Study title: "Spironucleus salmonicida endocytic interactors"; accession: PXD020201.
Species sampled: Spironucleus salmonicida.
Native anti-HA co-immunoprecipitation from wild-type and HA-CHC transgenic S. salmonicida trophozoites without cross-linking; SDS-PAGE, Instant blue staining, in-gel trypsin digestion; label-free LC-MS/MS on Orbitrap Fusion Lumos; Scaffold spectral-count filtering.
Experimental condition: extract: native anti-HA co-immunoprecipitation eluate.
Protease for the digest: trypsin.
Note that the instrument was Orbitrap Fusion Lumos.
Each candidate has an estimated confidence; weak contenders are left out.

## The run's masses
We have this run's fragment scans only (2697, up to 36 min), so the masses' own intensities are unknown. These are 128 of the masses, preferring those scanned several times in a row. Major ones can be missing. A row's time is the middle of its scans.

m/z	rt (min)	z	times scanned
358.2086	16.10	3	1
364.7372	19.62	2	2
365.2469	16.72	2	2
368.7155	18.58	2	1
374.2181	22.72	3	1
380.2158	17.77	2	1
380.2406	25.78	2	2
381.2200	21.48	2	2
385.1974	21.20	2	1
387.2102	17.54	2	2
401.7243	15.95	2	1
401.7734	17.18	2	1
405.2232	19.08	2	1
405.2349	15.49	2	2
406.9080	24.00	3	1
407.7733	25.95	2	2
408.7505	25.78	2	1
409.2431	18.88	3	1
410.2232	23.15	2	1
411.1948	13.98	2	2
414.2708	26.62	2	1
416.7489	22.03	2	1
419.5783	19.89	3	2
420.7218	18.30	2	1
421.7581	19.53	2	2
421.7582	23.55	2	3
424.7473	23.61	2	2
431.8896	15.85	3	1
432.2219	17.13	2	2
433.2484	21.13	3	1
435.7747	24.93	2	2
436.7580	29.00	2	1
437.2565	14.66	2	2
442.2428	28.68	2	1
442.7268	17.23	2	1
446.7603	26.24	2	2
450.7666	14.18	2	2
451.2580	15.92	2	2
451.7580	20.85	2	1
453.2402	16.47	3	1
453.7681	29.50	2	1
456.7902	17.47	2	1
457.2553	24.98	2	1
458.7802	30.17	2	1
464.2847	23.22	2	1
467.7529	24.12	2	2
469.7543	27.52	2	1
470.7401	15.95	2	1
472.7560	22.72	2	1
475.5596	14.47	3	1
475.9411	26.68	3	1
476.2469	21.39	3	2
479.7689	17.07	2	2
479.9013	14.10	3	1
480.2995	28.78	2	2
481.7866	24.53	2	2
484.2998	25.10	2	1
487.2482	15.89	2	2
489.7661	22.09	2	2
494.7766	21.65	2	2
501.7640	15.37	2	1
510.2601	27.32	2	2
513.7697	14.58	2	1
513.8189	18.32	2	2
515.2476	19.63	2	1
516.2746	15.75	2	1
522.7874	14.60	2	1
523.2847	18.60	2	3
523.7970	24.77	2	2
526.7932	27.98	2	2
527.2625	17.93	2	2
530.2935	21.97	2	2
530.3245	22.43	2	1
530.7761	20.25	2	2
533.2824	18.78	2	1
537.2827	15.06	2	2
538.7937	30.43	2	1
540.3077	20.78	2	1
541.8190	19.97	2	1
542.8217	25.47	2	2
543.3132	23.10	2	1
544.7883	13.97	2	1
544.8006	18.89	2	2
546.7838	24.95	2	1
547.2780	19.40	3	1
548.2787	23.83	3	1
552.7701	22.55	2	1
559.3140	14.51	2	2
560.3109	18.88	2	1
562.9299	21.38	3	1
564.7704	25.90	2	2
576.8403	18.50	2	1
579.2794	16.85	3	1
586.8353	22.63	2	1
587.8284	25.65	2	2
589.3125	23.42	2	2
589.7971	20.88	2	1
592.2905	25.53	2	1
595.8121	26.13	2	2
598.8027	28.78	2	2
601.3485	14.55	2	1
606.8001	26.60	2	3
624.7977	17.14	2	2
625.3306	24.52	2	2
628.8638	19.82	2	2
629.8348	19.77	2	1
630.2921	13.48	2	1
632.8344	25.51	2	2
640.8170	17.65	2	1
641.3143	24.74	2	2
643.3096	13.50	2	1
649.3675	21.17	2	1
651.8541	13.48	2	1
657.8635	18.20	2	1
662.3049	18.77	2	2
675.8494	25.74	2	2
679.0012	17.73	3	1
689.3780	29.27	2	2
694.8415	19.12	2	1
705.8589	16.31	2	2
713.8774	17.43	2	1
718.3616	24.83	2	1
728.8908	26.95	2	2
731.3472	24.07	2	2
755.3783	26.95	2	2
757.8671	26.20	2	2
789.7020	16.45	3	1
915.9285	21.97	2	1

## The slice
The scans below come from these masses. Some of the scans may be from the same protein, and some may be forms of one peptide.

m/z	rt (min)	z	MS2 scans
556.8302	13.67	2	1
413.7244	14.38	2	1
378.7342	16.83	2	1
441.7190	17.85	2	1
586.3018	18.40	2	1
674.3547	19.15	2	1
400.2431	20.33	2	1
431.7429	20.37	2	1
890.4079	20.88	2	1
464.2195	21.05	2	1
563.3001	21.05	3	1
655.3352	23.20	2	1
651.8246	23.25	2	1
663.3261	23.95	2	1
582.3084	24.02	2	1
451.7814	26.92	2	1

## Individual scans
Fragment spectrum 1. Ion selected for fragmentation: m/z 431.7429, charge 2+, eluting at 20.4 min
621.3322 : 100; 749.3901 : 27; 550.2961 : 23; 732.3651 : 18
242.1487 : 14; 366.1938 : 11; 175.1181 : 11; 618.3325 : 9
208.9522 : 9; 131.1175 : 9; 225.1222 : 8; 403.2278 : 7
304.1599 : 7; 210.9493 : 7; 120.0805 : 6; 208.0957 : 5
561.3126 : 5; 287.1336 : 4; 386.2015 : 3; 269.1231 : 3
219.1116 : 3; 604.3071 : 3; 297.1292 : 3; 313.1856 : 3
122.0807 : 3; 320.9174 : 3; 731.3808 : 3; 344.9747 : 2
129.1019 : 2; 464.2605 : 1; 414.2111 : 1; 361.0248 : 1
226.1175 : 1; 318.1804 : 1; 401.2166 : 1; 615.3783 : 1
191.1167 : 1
Suggested sequence: IQAFVER
How sure: 99%
Protein: N-acetyltransferase-like protein (SS50377_28267, A0A9P8RVA8)
Ions assigned: 621.3322 -> y5+; 749.3901 -> y6+; 550.2961 -> y4+; 732.3651 -> y6-NH3+; 242.1487 -> b2+; 366.1938 -> y6-H2O++; 175.1181 -> y1+; 225.1222 -> b2-NH3+; 403.2278 -> y3+; 304.1599 -> y2+; 120.0805 -> imm F; 287.1336 -> y2-NH3+; 386.2015 -> y3-NH3+; 219.1116 -> internal AF; 604.3071 -> y5-NH3+; 313.1856 -> b3+; 731.3808 -> y6-H2O+; 318.1804 -> internal AFV; 191.1167 -> internal AF-CO

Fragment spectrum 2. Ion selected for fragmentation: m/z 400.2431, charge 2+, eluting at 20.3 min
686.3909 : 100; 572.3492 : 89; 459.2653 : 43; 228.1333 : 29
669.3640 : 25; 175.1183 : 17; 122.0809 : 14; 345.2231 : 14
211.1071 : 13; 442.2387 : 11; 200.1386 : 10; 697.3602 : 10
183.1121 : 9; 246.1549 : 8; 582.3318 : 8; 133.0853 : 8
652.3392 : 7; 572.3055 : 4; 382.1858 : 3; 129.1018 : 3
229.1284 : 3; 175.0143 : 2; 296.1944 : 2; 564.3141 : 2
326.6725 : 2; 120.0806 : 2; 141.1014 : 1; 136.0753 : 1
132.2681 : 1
Suggested sequence: ININVAR
How sure: 99%
Protein: Uncharacterized protein (SS50377_16659, V6LGG4)
Ions assigned: 686.3909 -> y6+; 572.3492 -> y5+; 459.2653 -> y4+; 228.1333 -> b2+; 669.3640 -> y6-NH3+; 175.1183 -> y1+; 345.2231 -> y3+; 211.1071 -> b2-NH3+; 442.2387 -> y4-NH3+; 200.1386 -> a2+; 246.1549 -> y2+; 229.1284 -> y2-NH3+

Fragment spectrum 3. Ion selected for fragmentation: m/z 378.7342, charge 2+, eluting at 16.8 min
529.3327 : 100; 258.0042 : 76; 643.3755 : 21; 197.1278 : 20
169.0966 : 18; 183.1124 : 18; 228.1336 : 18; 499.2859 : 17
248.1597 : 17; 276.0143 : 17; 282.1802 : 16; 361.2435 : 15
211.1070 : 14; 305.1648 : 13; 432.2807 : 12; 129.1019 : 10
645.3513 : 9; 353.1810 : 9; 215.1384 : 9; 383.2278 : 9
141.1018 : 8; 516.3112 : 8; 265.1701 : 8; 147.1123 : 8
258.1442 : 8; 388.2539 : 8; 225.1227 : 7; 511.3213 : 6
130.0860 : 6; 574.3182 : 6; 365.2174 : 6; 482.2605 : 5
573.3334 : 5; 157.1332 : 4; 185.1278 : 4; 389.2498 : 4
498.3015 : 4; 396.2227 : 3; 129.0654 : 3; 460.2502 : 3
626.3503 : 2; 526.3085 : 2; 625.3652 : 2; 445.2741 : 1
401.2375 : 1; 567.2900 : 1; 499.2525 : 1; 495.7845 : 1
Suggested sequence: INPALTK
How sure: 99%
Protein: Uncharacterized protein (SS50377_16659, V6LGG4)
Ions assigned: 529.3327 -> y5+; 643.3755 -> y6+; 197.1278 -> internal LT-H2O; 169.0966 -> internal PA; 228.1336 -> b2+; 248.1597 -> y2+; 282.1802 -> internal PAL; 361.2435 -> y3+; 211.1070 -> b2-NH3+; 432.2807 -> y4+; 129.1019 -> y1-H2O+; 215.1384 -> internal LT; 383.2278 -> internal PALT; 141.1018 -> internal PA-CO; 265.1701 -> y5++; 147.1123 -> y1+; 511.3213 -> y5-H2O+; 130.0860 -> y1-NH3+; 157.1332 -> internal AL-CO; 185.1278 -> internal AL; 396.2227 -> b4+; 626.3503 -> y6-NH3+; 625.3652 -> y6-H2O+

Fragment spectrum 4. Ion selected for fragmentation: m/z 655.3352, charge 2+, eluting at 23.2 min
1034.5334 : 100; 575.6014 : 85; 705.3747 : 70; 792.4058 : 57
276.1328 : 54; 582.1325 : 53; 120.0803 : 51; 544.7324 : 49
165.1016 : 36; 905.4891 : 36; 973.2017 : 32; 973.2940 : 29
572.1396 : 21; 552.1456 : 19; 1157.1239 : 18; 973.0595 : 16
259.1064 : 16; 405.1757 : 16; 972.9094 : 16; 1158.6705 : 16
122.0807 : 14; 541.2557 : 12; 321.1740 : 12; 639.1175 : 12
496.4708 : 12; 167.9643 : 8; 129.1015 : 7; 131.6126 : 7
Suggested sequence: FQELSPSSLSSK
How sure: 90%
Protein: Uncharacterized protein (SS50377_16659, V6LGG4)
Ions assigned: 1034.5334 -> y10+; 705.3747 -> y7+; 792.4058 -> y8+; 276.1328 -> b2+; 120.0803 -> imm F; 905.4891 -> y9+; 259.1064 -> b2-NH3+; 405.1757 -> b3+; 321.1740 -> y3+; 129.1015 -> y1-H2O+

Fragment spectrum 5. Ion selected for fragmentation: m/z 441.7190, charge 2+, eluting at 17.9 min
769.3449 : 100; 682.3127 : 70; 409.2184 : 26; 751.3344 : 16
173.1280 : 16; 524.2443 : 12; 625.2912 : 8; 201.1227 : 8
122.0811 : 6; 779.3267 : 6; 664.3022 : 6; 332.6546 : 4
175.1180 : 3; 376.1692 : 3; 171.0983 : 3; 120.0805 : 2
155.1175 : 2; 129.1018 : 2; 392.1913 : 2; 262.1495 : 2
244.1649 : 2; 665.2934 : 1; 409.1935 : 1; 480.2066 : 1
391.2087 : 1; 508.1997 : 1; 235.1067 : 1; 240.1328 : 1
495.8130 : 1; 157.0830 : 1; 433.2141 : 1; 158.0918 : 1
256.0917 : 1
Suggested sequence: LSGTDFSR
How sure: 99%
Protein: N-acetyltransferase-like protein (SS50377_28267, A0A9P8RVA8)
Ions assigned: 769.3449 -> y7+; 682.3127 -> y6+; 409.2184 -> y3+; 751.3344 -> y7-H2O+; 173.1280 -> a2+; 524.2443 -> y4+; 625.2912 -> y5+; 201.1227 -> b2+; 664.3022 -> y6-H2O+; 332.6546 -> y6-H2O++; 175.1180 -> y1+; 376.1692 -> y7-H2O++; 120.0805 -> imm F; 392.1913 -> y3-NH3+; 262.1495 -> y2+; 391.2087 -> y3-H2O+; 235.1067 -> internal FS; 240.1328 -> b3-H2O+; 158.0918 -> y1-NH3+

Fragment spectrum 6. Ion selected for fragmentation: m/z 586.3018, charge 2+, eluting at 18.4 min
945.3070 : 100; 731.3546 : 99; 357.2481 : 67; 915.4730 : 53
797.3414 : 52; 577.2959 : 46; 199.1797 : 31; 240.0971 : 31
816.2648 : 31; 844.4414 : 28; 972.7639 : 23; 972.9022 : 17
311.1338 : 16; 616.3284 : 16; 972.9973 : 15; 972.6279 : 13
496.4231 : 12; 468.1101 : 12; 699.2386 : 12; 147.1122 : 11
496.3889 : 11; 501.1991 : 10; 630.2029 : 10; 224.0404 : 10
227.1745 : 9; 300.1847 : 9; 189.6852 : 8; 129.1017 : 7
Suggested sequence: QQAIDSGDPIK
How sure: 99%
Protein: N-acetyltransferase-like protein (SS50377_28267, A0A9P8RVA8)
Ions assigned: 731.3546 -> y7+; 357.2481 -> y3+; 915.4730 -> y9+; 797.3414 -> b8-H2O+; 577.2959 -> prec-H2O++; 240.0971 -> b2-NH3+; 844.4414 -> y8+; 311.1338 -> b3-NH3+; 616.3284 -> y6+; 147.1122 -> y1+; 129.1017 -> y1-H2O+

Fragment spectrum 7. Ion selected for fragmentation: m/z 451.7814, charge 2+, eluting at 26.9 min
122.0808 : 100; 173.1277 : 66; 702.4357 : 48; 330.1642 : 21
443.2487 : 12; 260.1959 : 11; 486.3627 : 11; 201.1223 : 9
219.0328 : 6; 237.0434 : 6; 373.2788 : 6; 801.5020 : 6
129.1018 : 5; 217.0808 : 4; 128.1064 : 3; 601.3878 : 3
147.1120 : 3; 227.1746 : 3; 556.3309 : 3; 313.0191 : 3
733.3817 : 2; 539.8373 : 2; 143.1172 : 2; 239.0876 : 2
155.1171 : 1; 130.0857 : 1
Suggested sequence: TVTDILLK
How sure: 99%
Protein: Uncharacterized protein (SS50377_16659, V6LGG4)
Ions assigned: 173.1277 -> a2+; 702.4357 -> y6+; 330.1642 -> internal TDI; 443.2487 -> internal TDIL; 260.1959 -> y2+; 486.3627 -> y4+; 201.1223 -> b2+; 373.2788 -> y3+; 801.5020 -> y7+; 129.1018 -> y1-H2O+; 217.0808 -> internal TD; 601.3878 -> y5+; 147.1120 -> y1+; 227.1746 -> internal IL; 130.0857 -> y1-NH3+

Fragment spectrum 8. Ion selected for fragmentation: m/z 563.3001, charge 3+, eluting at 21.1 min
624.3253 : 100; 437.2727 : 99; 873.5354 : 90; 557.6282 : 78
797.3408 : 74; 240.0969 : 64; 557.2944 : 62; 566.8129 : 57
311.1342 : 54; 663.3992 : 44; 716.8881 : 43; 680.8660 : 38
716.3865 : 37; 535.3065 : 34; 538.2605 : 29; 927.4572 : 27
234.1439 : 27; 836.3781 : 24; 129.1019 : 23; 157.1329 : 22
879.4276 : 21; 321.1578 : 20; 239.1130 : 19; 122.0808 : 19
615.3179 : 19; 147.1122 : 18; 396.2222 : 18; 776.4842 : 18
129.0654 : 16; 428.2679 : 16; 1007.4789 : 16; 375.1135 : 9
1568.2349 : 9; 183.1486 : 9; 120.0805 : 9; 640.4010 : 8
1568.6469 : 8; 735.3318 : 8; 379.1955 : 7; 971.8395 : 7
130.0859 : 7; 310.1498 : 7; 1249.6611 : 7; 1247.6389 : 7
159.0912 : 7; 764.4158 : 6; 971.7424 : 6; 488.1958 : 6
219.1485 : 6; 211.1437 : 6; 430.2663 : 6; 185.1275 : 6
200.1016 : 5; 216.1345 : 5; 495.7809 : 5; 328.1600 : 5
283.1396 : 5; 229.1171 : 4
Compared with scan 6, this peptide measures about 516.29 Da heavier. The peaks in common include that scan's y1+. Shifted by that mass: scan 6's y3+ to 873.5354 (y8+ here), y7+ to 1247.6389 (y12+ here).
Suggested sequence: QQAIDSGDPIKSTLSK
How sure: 99%
Protein: N-acetyltransferase-like protein (SS50377_28267, A0A9P8RVA8)
Ions assigned: 624.3253 -> y12++; 437.2727 -> y8++; 873.5354 -> y8+; 557.6282 -> prec-NH3+++; 797.3408 -> b8-H2O+; 240.0969 -> b2-NH3+; 557.2944 -> prec-H2O+++; 566.8129 -> y11++; 311.1342 -> b3-NH3+; 663.3992 -> y6+; 716.8881 -> y14++ isotope; 680.8660 -> y13++; 716.3865 -> y14++; 535.3065 -> y5+; 538.2605 -> b5-H2O+; 234.1439 -> y2+; 129.1019 -> y1-H2O+; 157.1329 -> internal AI-CO; 239.1130 -> b2-H2O+; 615.3179 -> y12-H2O++; 147.1122 -> y1+; 776.4842 -> y7+; 428.2679 -> y8-H2O++; 1007.4789 -> b10-H2O+; 375.1135 -> internal DSGD; 183.1486 -> internal PI-CO; 640.4010 -> internal PIKSTL; 130.0859 -> y1-NH3+; 310.1498 -> b3-H2O+; 1247.6389 -> y12+; 211.1437 -> internal PI; 430.2663 -> y4-H2O+; 185.1275 -> internal AI; 200.1016 -> internal QA; 216.1345 -> y2-H2O+; 328.1600 -> b3+; 229.1171 -> internal ID

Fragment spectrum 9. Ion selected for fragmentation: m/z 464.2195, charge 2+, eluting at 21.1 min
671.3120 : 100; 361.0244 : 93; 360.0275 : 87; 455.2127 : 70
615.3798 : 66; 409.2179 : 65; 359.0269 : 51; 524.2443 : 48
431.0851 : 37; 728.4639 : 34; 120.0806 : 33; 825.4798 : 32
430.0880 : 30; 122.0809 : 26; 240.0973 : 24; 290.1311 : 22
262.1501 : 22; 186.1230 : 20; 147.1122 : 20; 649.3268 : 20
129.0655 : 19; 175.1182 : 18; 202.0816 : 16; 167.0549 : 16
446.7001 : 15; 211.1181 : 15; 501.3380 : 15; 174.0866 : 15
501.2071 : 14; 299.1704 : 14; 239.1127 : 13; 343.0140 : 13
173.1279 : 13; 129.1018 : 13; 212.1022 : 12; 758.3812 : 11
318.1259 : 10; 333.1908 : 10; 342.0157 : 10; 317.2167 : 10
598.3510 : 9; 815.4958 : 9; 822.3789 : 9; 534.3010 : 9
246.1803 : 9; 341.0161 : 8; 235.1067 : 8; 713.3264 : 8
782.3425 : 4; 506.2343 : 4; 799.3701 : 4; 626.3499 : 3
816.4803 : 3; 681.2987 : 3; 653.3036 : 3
Suggested sequence: QQFDFSR
How sure: 99%
Protein: N-acetyltransferase-like protein (SS50377_28267, A0A9P8RVA8)
Ions assigned: 671.3120 -> y5+; 455.2127 -> prec-H2O++; 409.2179 -> y3+; 524.2443 -> y4+; 120.0806 -> imm F; 240.0973 -> b2-NH3+; 262.1501 -> y2+; 175.1182 -> y1+; 501.2071 -> b4-H2O+; 239.1127 -> b2-H2O+; 782.3425 -> y6-NH3+; 506.2343 -> y4-H2O+; 799.3701 -> y6+; 653.3036 -> y5-H2O+

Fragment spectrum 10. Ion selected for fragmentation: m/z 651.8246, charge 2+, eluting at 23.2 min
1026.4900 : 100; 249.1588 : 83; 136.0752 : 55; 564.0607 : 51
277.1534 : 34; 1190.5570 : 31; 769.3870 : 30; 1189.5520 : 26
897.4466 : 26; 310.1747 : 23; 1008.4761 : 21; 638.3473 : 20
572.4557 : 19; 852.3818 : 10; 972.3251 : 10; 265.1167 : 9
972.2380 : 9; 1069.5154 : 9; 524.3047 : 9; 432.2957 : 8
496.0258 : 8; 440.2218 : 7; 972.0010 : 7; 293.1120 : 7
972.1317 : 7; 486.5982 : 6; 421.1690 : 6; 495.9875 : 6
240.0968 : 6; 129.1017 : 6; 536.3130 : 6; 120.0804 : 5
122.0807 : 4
Suggested sequence: IYEQMNTLYK
How sure: 99%
Protein: Uncharacterized protein (SS50377_16659, V6LGG4)
Ions assigned: 1026.4900 -> y8+; 249.1588 -> a2+; 136.0752 -> imm Y; 277.1534 -> b2+; 1190.5570 -> y9+ isotope; 769.3870 -> y6+; 1189.5520 -> y9+; 897.4466 -> y7+; 310.1747 -> y2+; 1008.4761 -> y8-H2O+; 638.3473 -> y5+; 265.1167 -> internal YE-CO; 524.3047 -> y4+; 440.2218 -> y7-H2O++; 293.1120 -> internal YE; 421.1690 -> internal YEQ; 129.1017 -> y1-H2O+

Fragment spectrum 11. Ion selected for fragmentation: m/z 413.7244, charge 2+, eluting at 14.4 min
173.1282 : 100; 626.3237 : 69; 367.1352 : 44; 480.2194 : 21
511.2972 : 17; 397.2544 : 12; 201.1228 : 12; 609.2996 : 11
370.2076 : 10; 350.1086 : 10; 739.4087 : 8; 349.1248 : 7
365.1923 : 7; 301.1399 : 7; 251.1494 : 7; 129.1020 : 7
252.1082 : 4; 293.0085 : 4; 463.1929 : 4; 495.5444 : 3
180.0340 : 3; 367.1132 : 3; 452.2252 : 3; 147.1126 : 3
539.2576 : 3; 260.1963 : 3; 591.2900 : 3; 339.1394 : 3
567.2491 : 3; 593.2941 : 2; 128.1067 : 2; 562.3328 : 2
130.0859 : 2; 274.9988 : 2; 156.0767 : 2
Suggested sequence: SLDNHLK
How sure: 99%
Protein: N-acetyltransferase-like protein (SS50377_28267, A0A9P8RVA8)
Ions assigned: 173.1282 -> a2+; 626.3237 -> y5+; 367.1352 -> internal DNH; 480.2194 -> internal LDNH; 511.2972 -> y4+; 397.2544 -> y3+; 201.1228 -> b2+; 609.2996 -> y5-NH3+; 370.2076 -> y6++; 739.4087 -> y6+; 365.1923 -> internal NHL; 251.1494 -> internal HL; 129.1020 -> y1-H2O+; 252.1082 -> internal NH; 147.1126 -> y1+; 539.2576 -> a5+; 260.1963 -> y2+; 567.2491 -> b5+; 130.0859 -> y1-NH3+

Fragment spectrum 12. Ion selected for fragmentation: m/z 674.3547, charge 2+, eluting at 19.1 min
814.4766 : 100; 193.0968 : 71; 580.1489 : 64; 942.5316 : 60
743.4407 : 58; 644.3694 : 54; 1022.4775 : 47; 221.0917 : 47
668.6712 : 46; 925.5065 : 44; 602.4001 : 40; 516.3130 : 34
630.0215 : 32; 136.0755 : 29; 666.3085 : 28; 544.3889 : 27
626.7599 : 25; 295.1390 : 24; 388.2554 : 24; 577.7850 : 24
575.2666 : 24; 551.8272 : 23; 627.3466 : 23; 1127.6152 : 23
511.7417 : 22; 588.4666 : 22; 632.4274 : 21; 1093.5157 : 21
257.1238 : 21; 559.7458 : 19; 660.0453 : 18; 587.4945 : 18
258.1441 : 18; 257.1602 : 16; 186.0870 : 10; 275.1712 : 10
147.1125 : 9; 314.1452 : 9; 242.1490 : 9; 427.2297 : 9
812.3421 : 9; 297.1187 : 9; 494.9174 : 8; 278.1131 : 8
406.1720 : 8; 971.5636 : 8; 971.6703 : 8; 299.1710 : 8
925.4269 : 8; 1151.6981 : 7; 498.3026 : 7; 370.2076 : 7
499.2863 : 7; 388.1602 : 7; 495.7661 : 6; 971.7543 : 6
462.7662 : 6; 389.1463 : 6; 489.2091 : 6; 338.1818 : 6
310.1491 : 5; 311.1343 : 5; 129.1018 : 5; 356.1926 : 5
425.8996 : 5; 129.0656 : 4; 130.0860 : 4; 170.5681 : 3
Suggested sequence: GYGQQAVQQLQK
How sure: 99%
Protein: N-acetyltransferase-like protein (SS50377_28267, A0A9P8RVA8)
Ions assigned: 814.4766 -> y7+; 193.0968 -> a2+; 942.5316 -> y8+; 743.4407 -> y6+; 644.3694 -> y5+; 221.0917 -> b2+; 925.5065 -> y8-NH3+; 516.3130 -> y4+; 136.0755 -> imm Y; 388.2554 -> y3+; 627.3466 -> y5-NH3+; 1127.6152 -> y10+; 257.1238 -> internal QQ; 258.1441 -> y2-NH3+; 257.1602 -> y2-H2O+; 186.0870 -> internal GQ; 275.1712 -> y2+; 147.1125 -> y1+; 314.1452 -> internal GQQ; 242.1490 -> internal QL; 427.2297 -> internal QQAV; 278.1131 -> b3+; 406.1720 -> b4+; 299.1710 -> internal QAV; 498.3026 -> y4-H2O+; 370.2076 -> internal QQL; 499.2863 -> y4-NH3+; 388.1602 -> b4-H2O+; 389.1463 -> b4-NH3+; 129.1018 -> y1-H2O+; 356.1926 -> internal VQQ; 130.0860 -> y1-NH3+

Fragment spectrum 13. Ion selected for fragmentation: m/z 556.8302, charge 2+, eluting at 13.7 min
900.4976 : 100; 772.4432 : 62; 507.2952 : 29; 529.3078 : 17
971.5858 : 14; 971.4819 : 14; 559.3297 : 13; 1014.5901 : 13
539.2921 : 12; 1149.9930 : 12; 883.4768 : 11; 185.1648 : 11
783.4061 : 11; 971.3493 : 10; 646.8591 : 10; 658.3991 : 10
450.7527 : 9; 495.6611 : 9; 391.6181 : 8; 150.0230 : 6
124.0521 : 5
Suggested sequence: VLQNVQQRK
How sure: 99%
Protein: N-acetyltransferase-like protein (SS50377_28267, A0A9P8RVA8)
Ions assigned: 900.4976 -> y7+; 772.4432 -> y6+; 507.2952 -> y8++; 559.3297 -> y4+; 883.4768 -> y7-NH3+; 185.1648 -> a2+; 658.3991 -> y5+; 450.7527 -> y7++

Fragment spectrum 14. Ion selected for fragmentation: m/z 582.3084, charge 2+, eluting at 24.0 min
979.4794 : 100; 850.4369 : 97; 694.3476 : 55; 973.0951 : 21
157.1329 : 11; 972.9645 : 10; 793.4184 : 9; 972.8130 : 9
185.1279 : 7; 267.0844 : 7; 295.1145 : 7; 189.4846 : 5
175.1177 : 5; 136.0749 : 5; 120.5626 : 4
Suggested sequence: AIEGVYNELR
How sure: 99%
Protein: N-acetyltransferase-like protein (SS50377_28267, A0A9P8RVA8)
Ions assigned: 979.4794 -> y8+; 850.4369 -> y7+; 694.3476 -> y5+; 157.1329 -> a2+; 793.4184 -> y6+; 185.1279 -> b2+; 175.1177 -> y1+; 136.0749 -> imm Y

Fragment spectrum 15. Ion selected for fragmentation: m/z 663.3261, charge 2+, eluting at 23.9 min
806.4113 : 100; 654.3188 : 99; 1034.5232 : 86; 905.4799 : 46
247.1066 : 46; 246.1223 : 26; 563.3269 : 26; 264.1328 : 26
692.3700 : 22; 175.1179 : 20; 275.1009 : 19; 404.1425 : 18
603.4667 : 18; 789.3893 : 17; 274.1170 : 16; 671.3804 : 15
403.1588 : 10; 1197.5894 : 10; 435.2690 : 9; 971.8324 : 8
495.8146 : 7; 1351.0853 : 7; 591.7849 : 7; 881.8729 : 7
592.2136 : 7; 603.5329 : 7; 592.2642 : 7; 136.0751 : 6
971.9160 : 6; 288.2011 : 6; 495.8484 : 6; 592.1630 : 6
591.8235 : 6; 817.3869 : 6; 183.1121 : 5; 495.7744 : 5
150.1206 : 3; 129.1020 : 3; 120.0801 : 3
Suggested sequence: QYEVNEQFIR
How sure: 99%
Protein: Uncharacterized protein (SS50377_16659, V6LGG4)
Ions assigned: 806.4113 -> y6+; 654.3188 -> prec-H2O++; 1034.5232 -> y8+; 905.4799 -> y7+; 563.3269 -> y4+; 264.1328 -> a2+; 692.3700 -> y5+; 175.1179 -> y1+; 275.1009 -> b2-NH3+; 404.1425 -> b3-NH3+; 789.3893 -> y6-NH3+; 274.1170 -> b2-H2O+; 403.1588 -> b3-H2O+; 1197.5894 -> y9+; 435.2690 -> y3+; 136.0751 -> imm Y; 288.2011 -> y2+; 120.0801 -> imm F

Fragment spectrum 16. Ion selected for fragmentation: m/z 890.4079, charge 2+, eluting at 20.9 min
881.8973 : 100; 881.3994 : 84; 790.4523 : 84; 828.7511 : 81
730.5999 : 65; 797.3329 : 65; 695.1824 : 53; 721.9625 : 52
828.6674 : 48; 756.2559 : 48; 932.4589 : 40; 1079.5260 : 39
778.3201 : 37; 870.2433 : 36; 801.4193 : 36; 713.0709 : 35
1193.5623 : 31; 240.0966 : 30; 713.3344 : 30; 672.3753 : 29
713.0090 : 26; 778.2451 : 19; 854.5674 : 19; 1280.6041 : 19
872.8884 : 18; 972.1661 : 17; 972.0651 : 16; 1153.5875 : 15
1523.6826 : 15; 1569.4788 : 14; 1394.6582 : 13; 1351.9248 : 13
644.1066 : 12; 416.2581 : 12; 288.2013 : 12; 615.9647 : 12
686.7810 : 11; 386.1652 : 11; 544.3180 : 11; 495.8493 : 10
Suggested sequence: QQENSNFMEQQQIR
How sure: 99%
Protein: N-acetyltransferase-like protein (SS50377_28267, A0A9P8RVA8)
Ions assigned: 881.8973 -> prec-NH3++; 881.3994 -> prec-H2O++; 932.4589 -> y7+; 1079.5260 -> y8+; 801.4193 -> y6+; 1193.5623 -> y9+; 240.0966 -> b2-NH3+; 672.3753 -> y5+; 1280.6041 -> y10+; 1523.6826 -> y12+; 416.2581 -> y3+; 288.2013 -> y2+; 386.1652 -> b3+; 544.3180 -> y4+

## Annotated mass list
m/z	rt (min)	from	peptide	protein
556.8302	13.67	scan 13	VLQNVQQRK	N-acetyltransferase-like protein (A0A9P8RVA8)
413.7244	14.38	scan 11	SLDNHLK	N-acetyltransferase-like protein (A0A9P8RVA8)
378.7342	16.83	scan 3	INPALTK	Uncharacterized protein (V6LGG4)
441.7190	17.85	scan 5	LSGTDFSR	N-acetyltransferase-like protein (A0A9P8RVA8)
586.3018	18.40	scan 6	QQAIDSGDPIK	N-acetyltransferase-like protein (A0A9P8RVA8)
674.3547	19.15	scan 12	GYGQQAVQQLQK	N-acetyltransferase-like protein (A0A9P8RVA8)
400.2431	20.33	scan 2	ININVAR	Uncharacterized protein (V6LGG4)
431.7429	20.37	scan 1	IQAFVER	N-acetyltransferase-like protein (A0A9P8RVA8)
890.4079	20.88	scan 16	QQENSNFMEQQQIR	N-acetyltransferase-like protein (A0A9P8RVA8)
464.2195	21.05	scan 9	QQFDFSR	N-acetyltransferase-like protein (A0A9P8RVA8)
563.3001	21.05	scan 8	QQAIDSGDPIKSTLSK	N-acetyltransferase-like protein (A0A9P8RVA8)
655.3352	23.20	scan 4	FQELSPSSLSSK	Uncharacterized protein (V6LGG4)
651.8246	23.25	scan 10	IYEQMNTLYK	Uncharacterized protein (V6LGG4)
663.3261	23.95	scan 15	QYEVNEQFIR	Uncharacterized protein (V6LGG4)
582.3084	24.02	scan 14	AIEGVYNELR	N-acetyltransferase-like protein (A0A9P8RVA8)
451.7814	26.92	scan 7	TVTDILLK	Uncharacterized protein (V6LGG4)

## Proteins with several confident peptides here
- Scans 1, 5, 6, 8, 9, 11, 12, 13, 14 and 16: 10 peptides of N-acetyltransferase-like protein (SS50377_28267, A0A9P8RVA8). These scans cover residues 72-85, 227-242, 498-506, 544-550, 695-706, 840-861 and 927-936 of its 953 residues.
- Scans 2, 3, 4, 7, 10 and 15: 6 peptides of Uncharacterized protein (SS50377_16659, V6LGG4). These scans cover residues 3-14, 166-172, 349-366, 525-534 and 1209-1215 of its 1249 residues.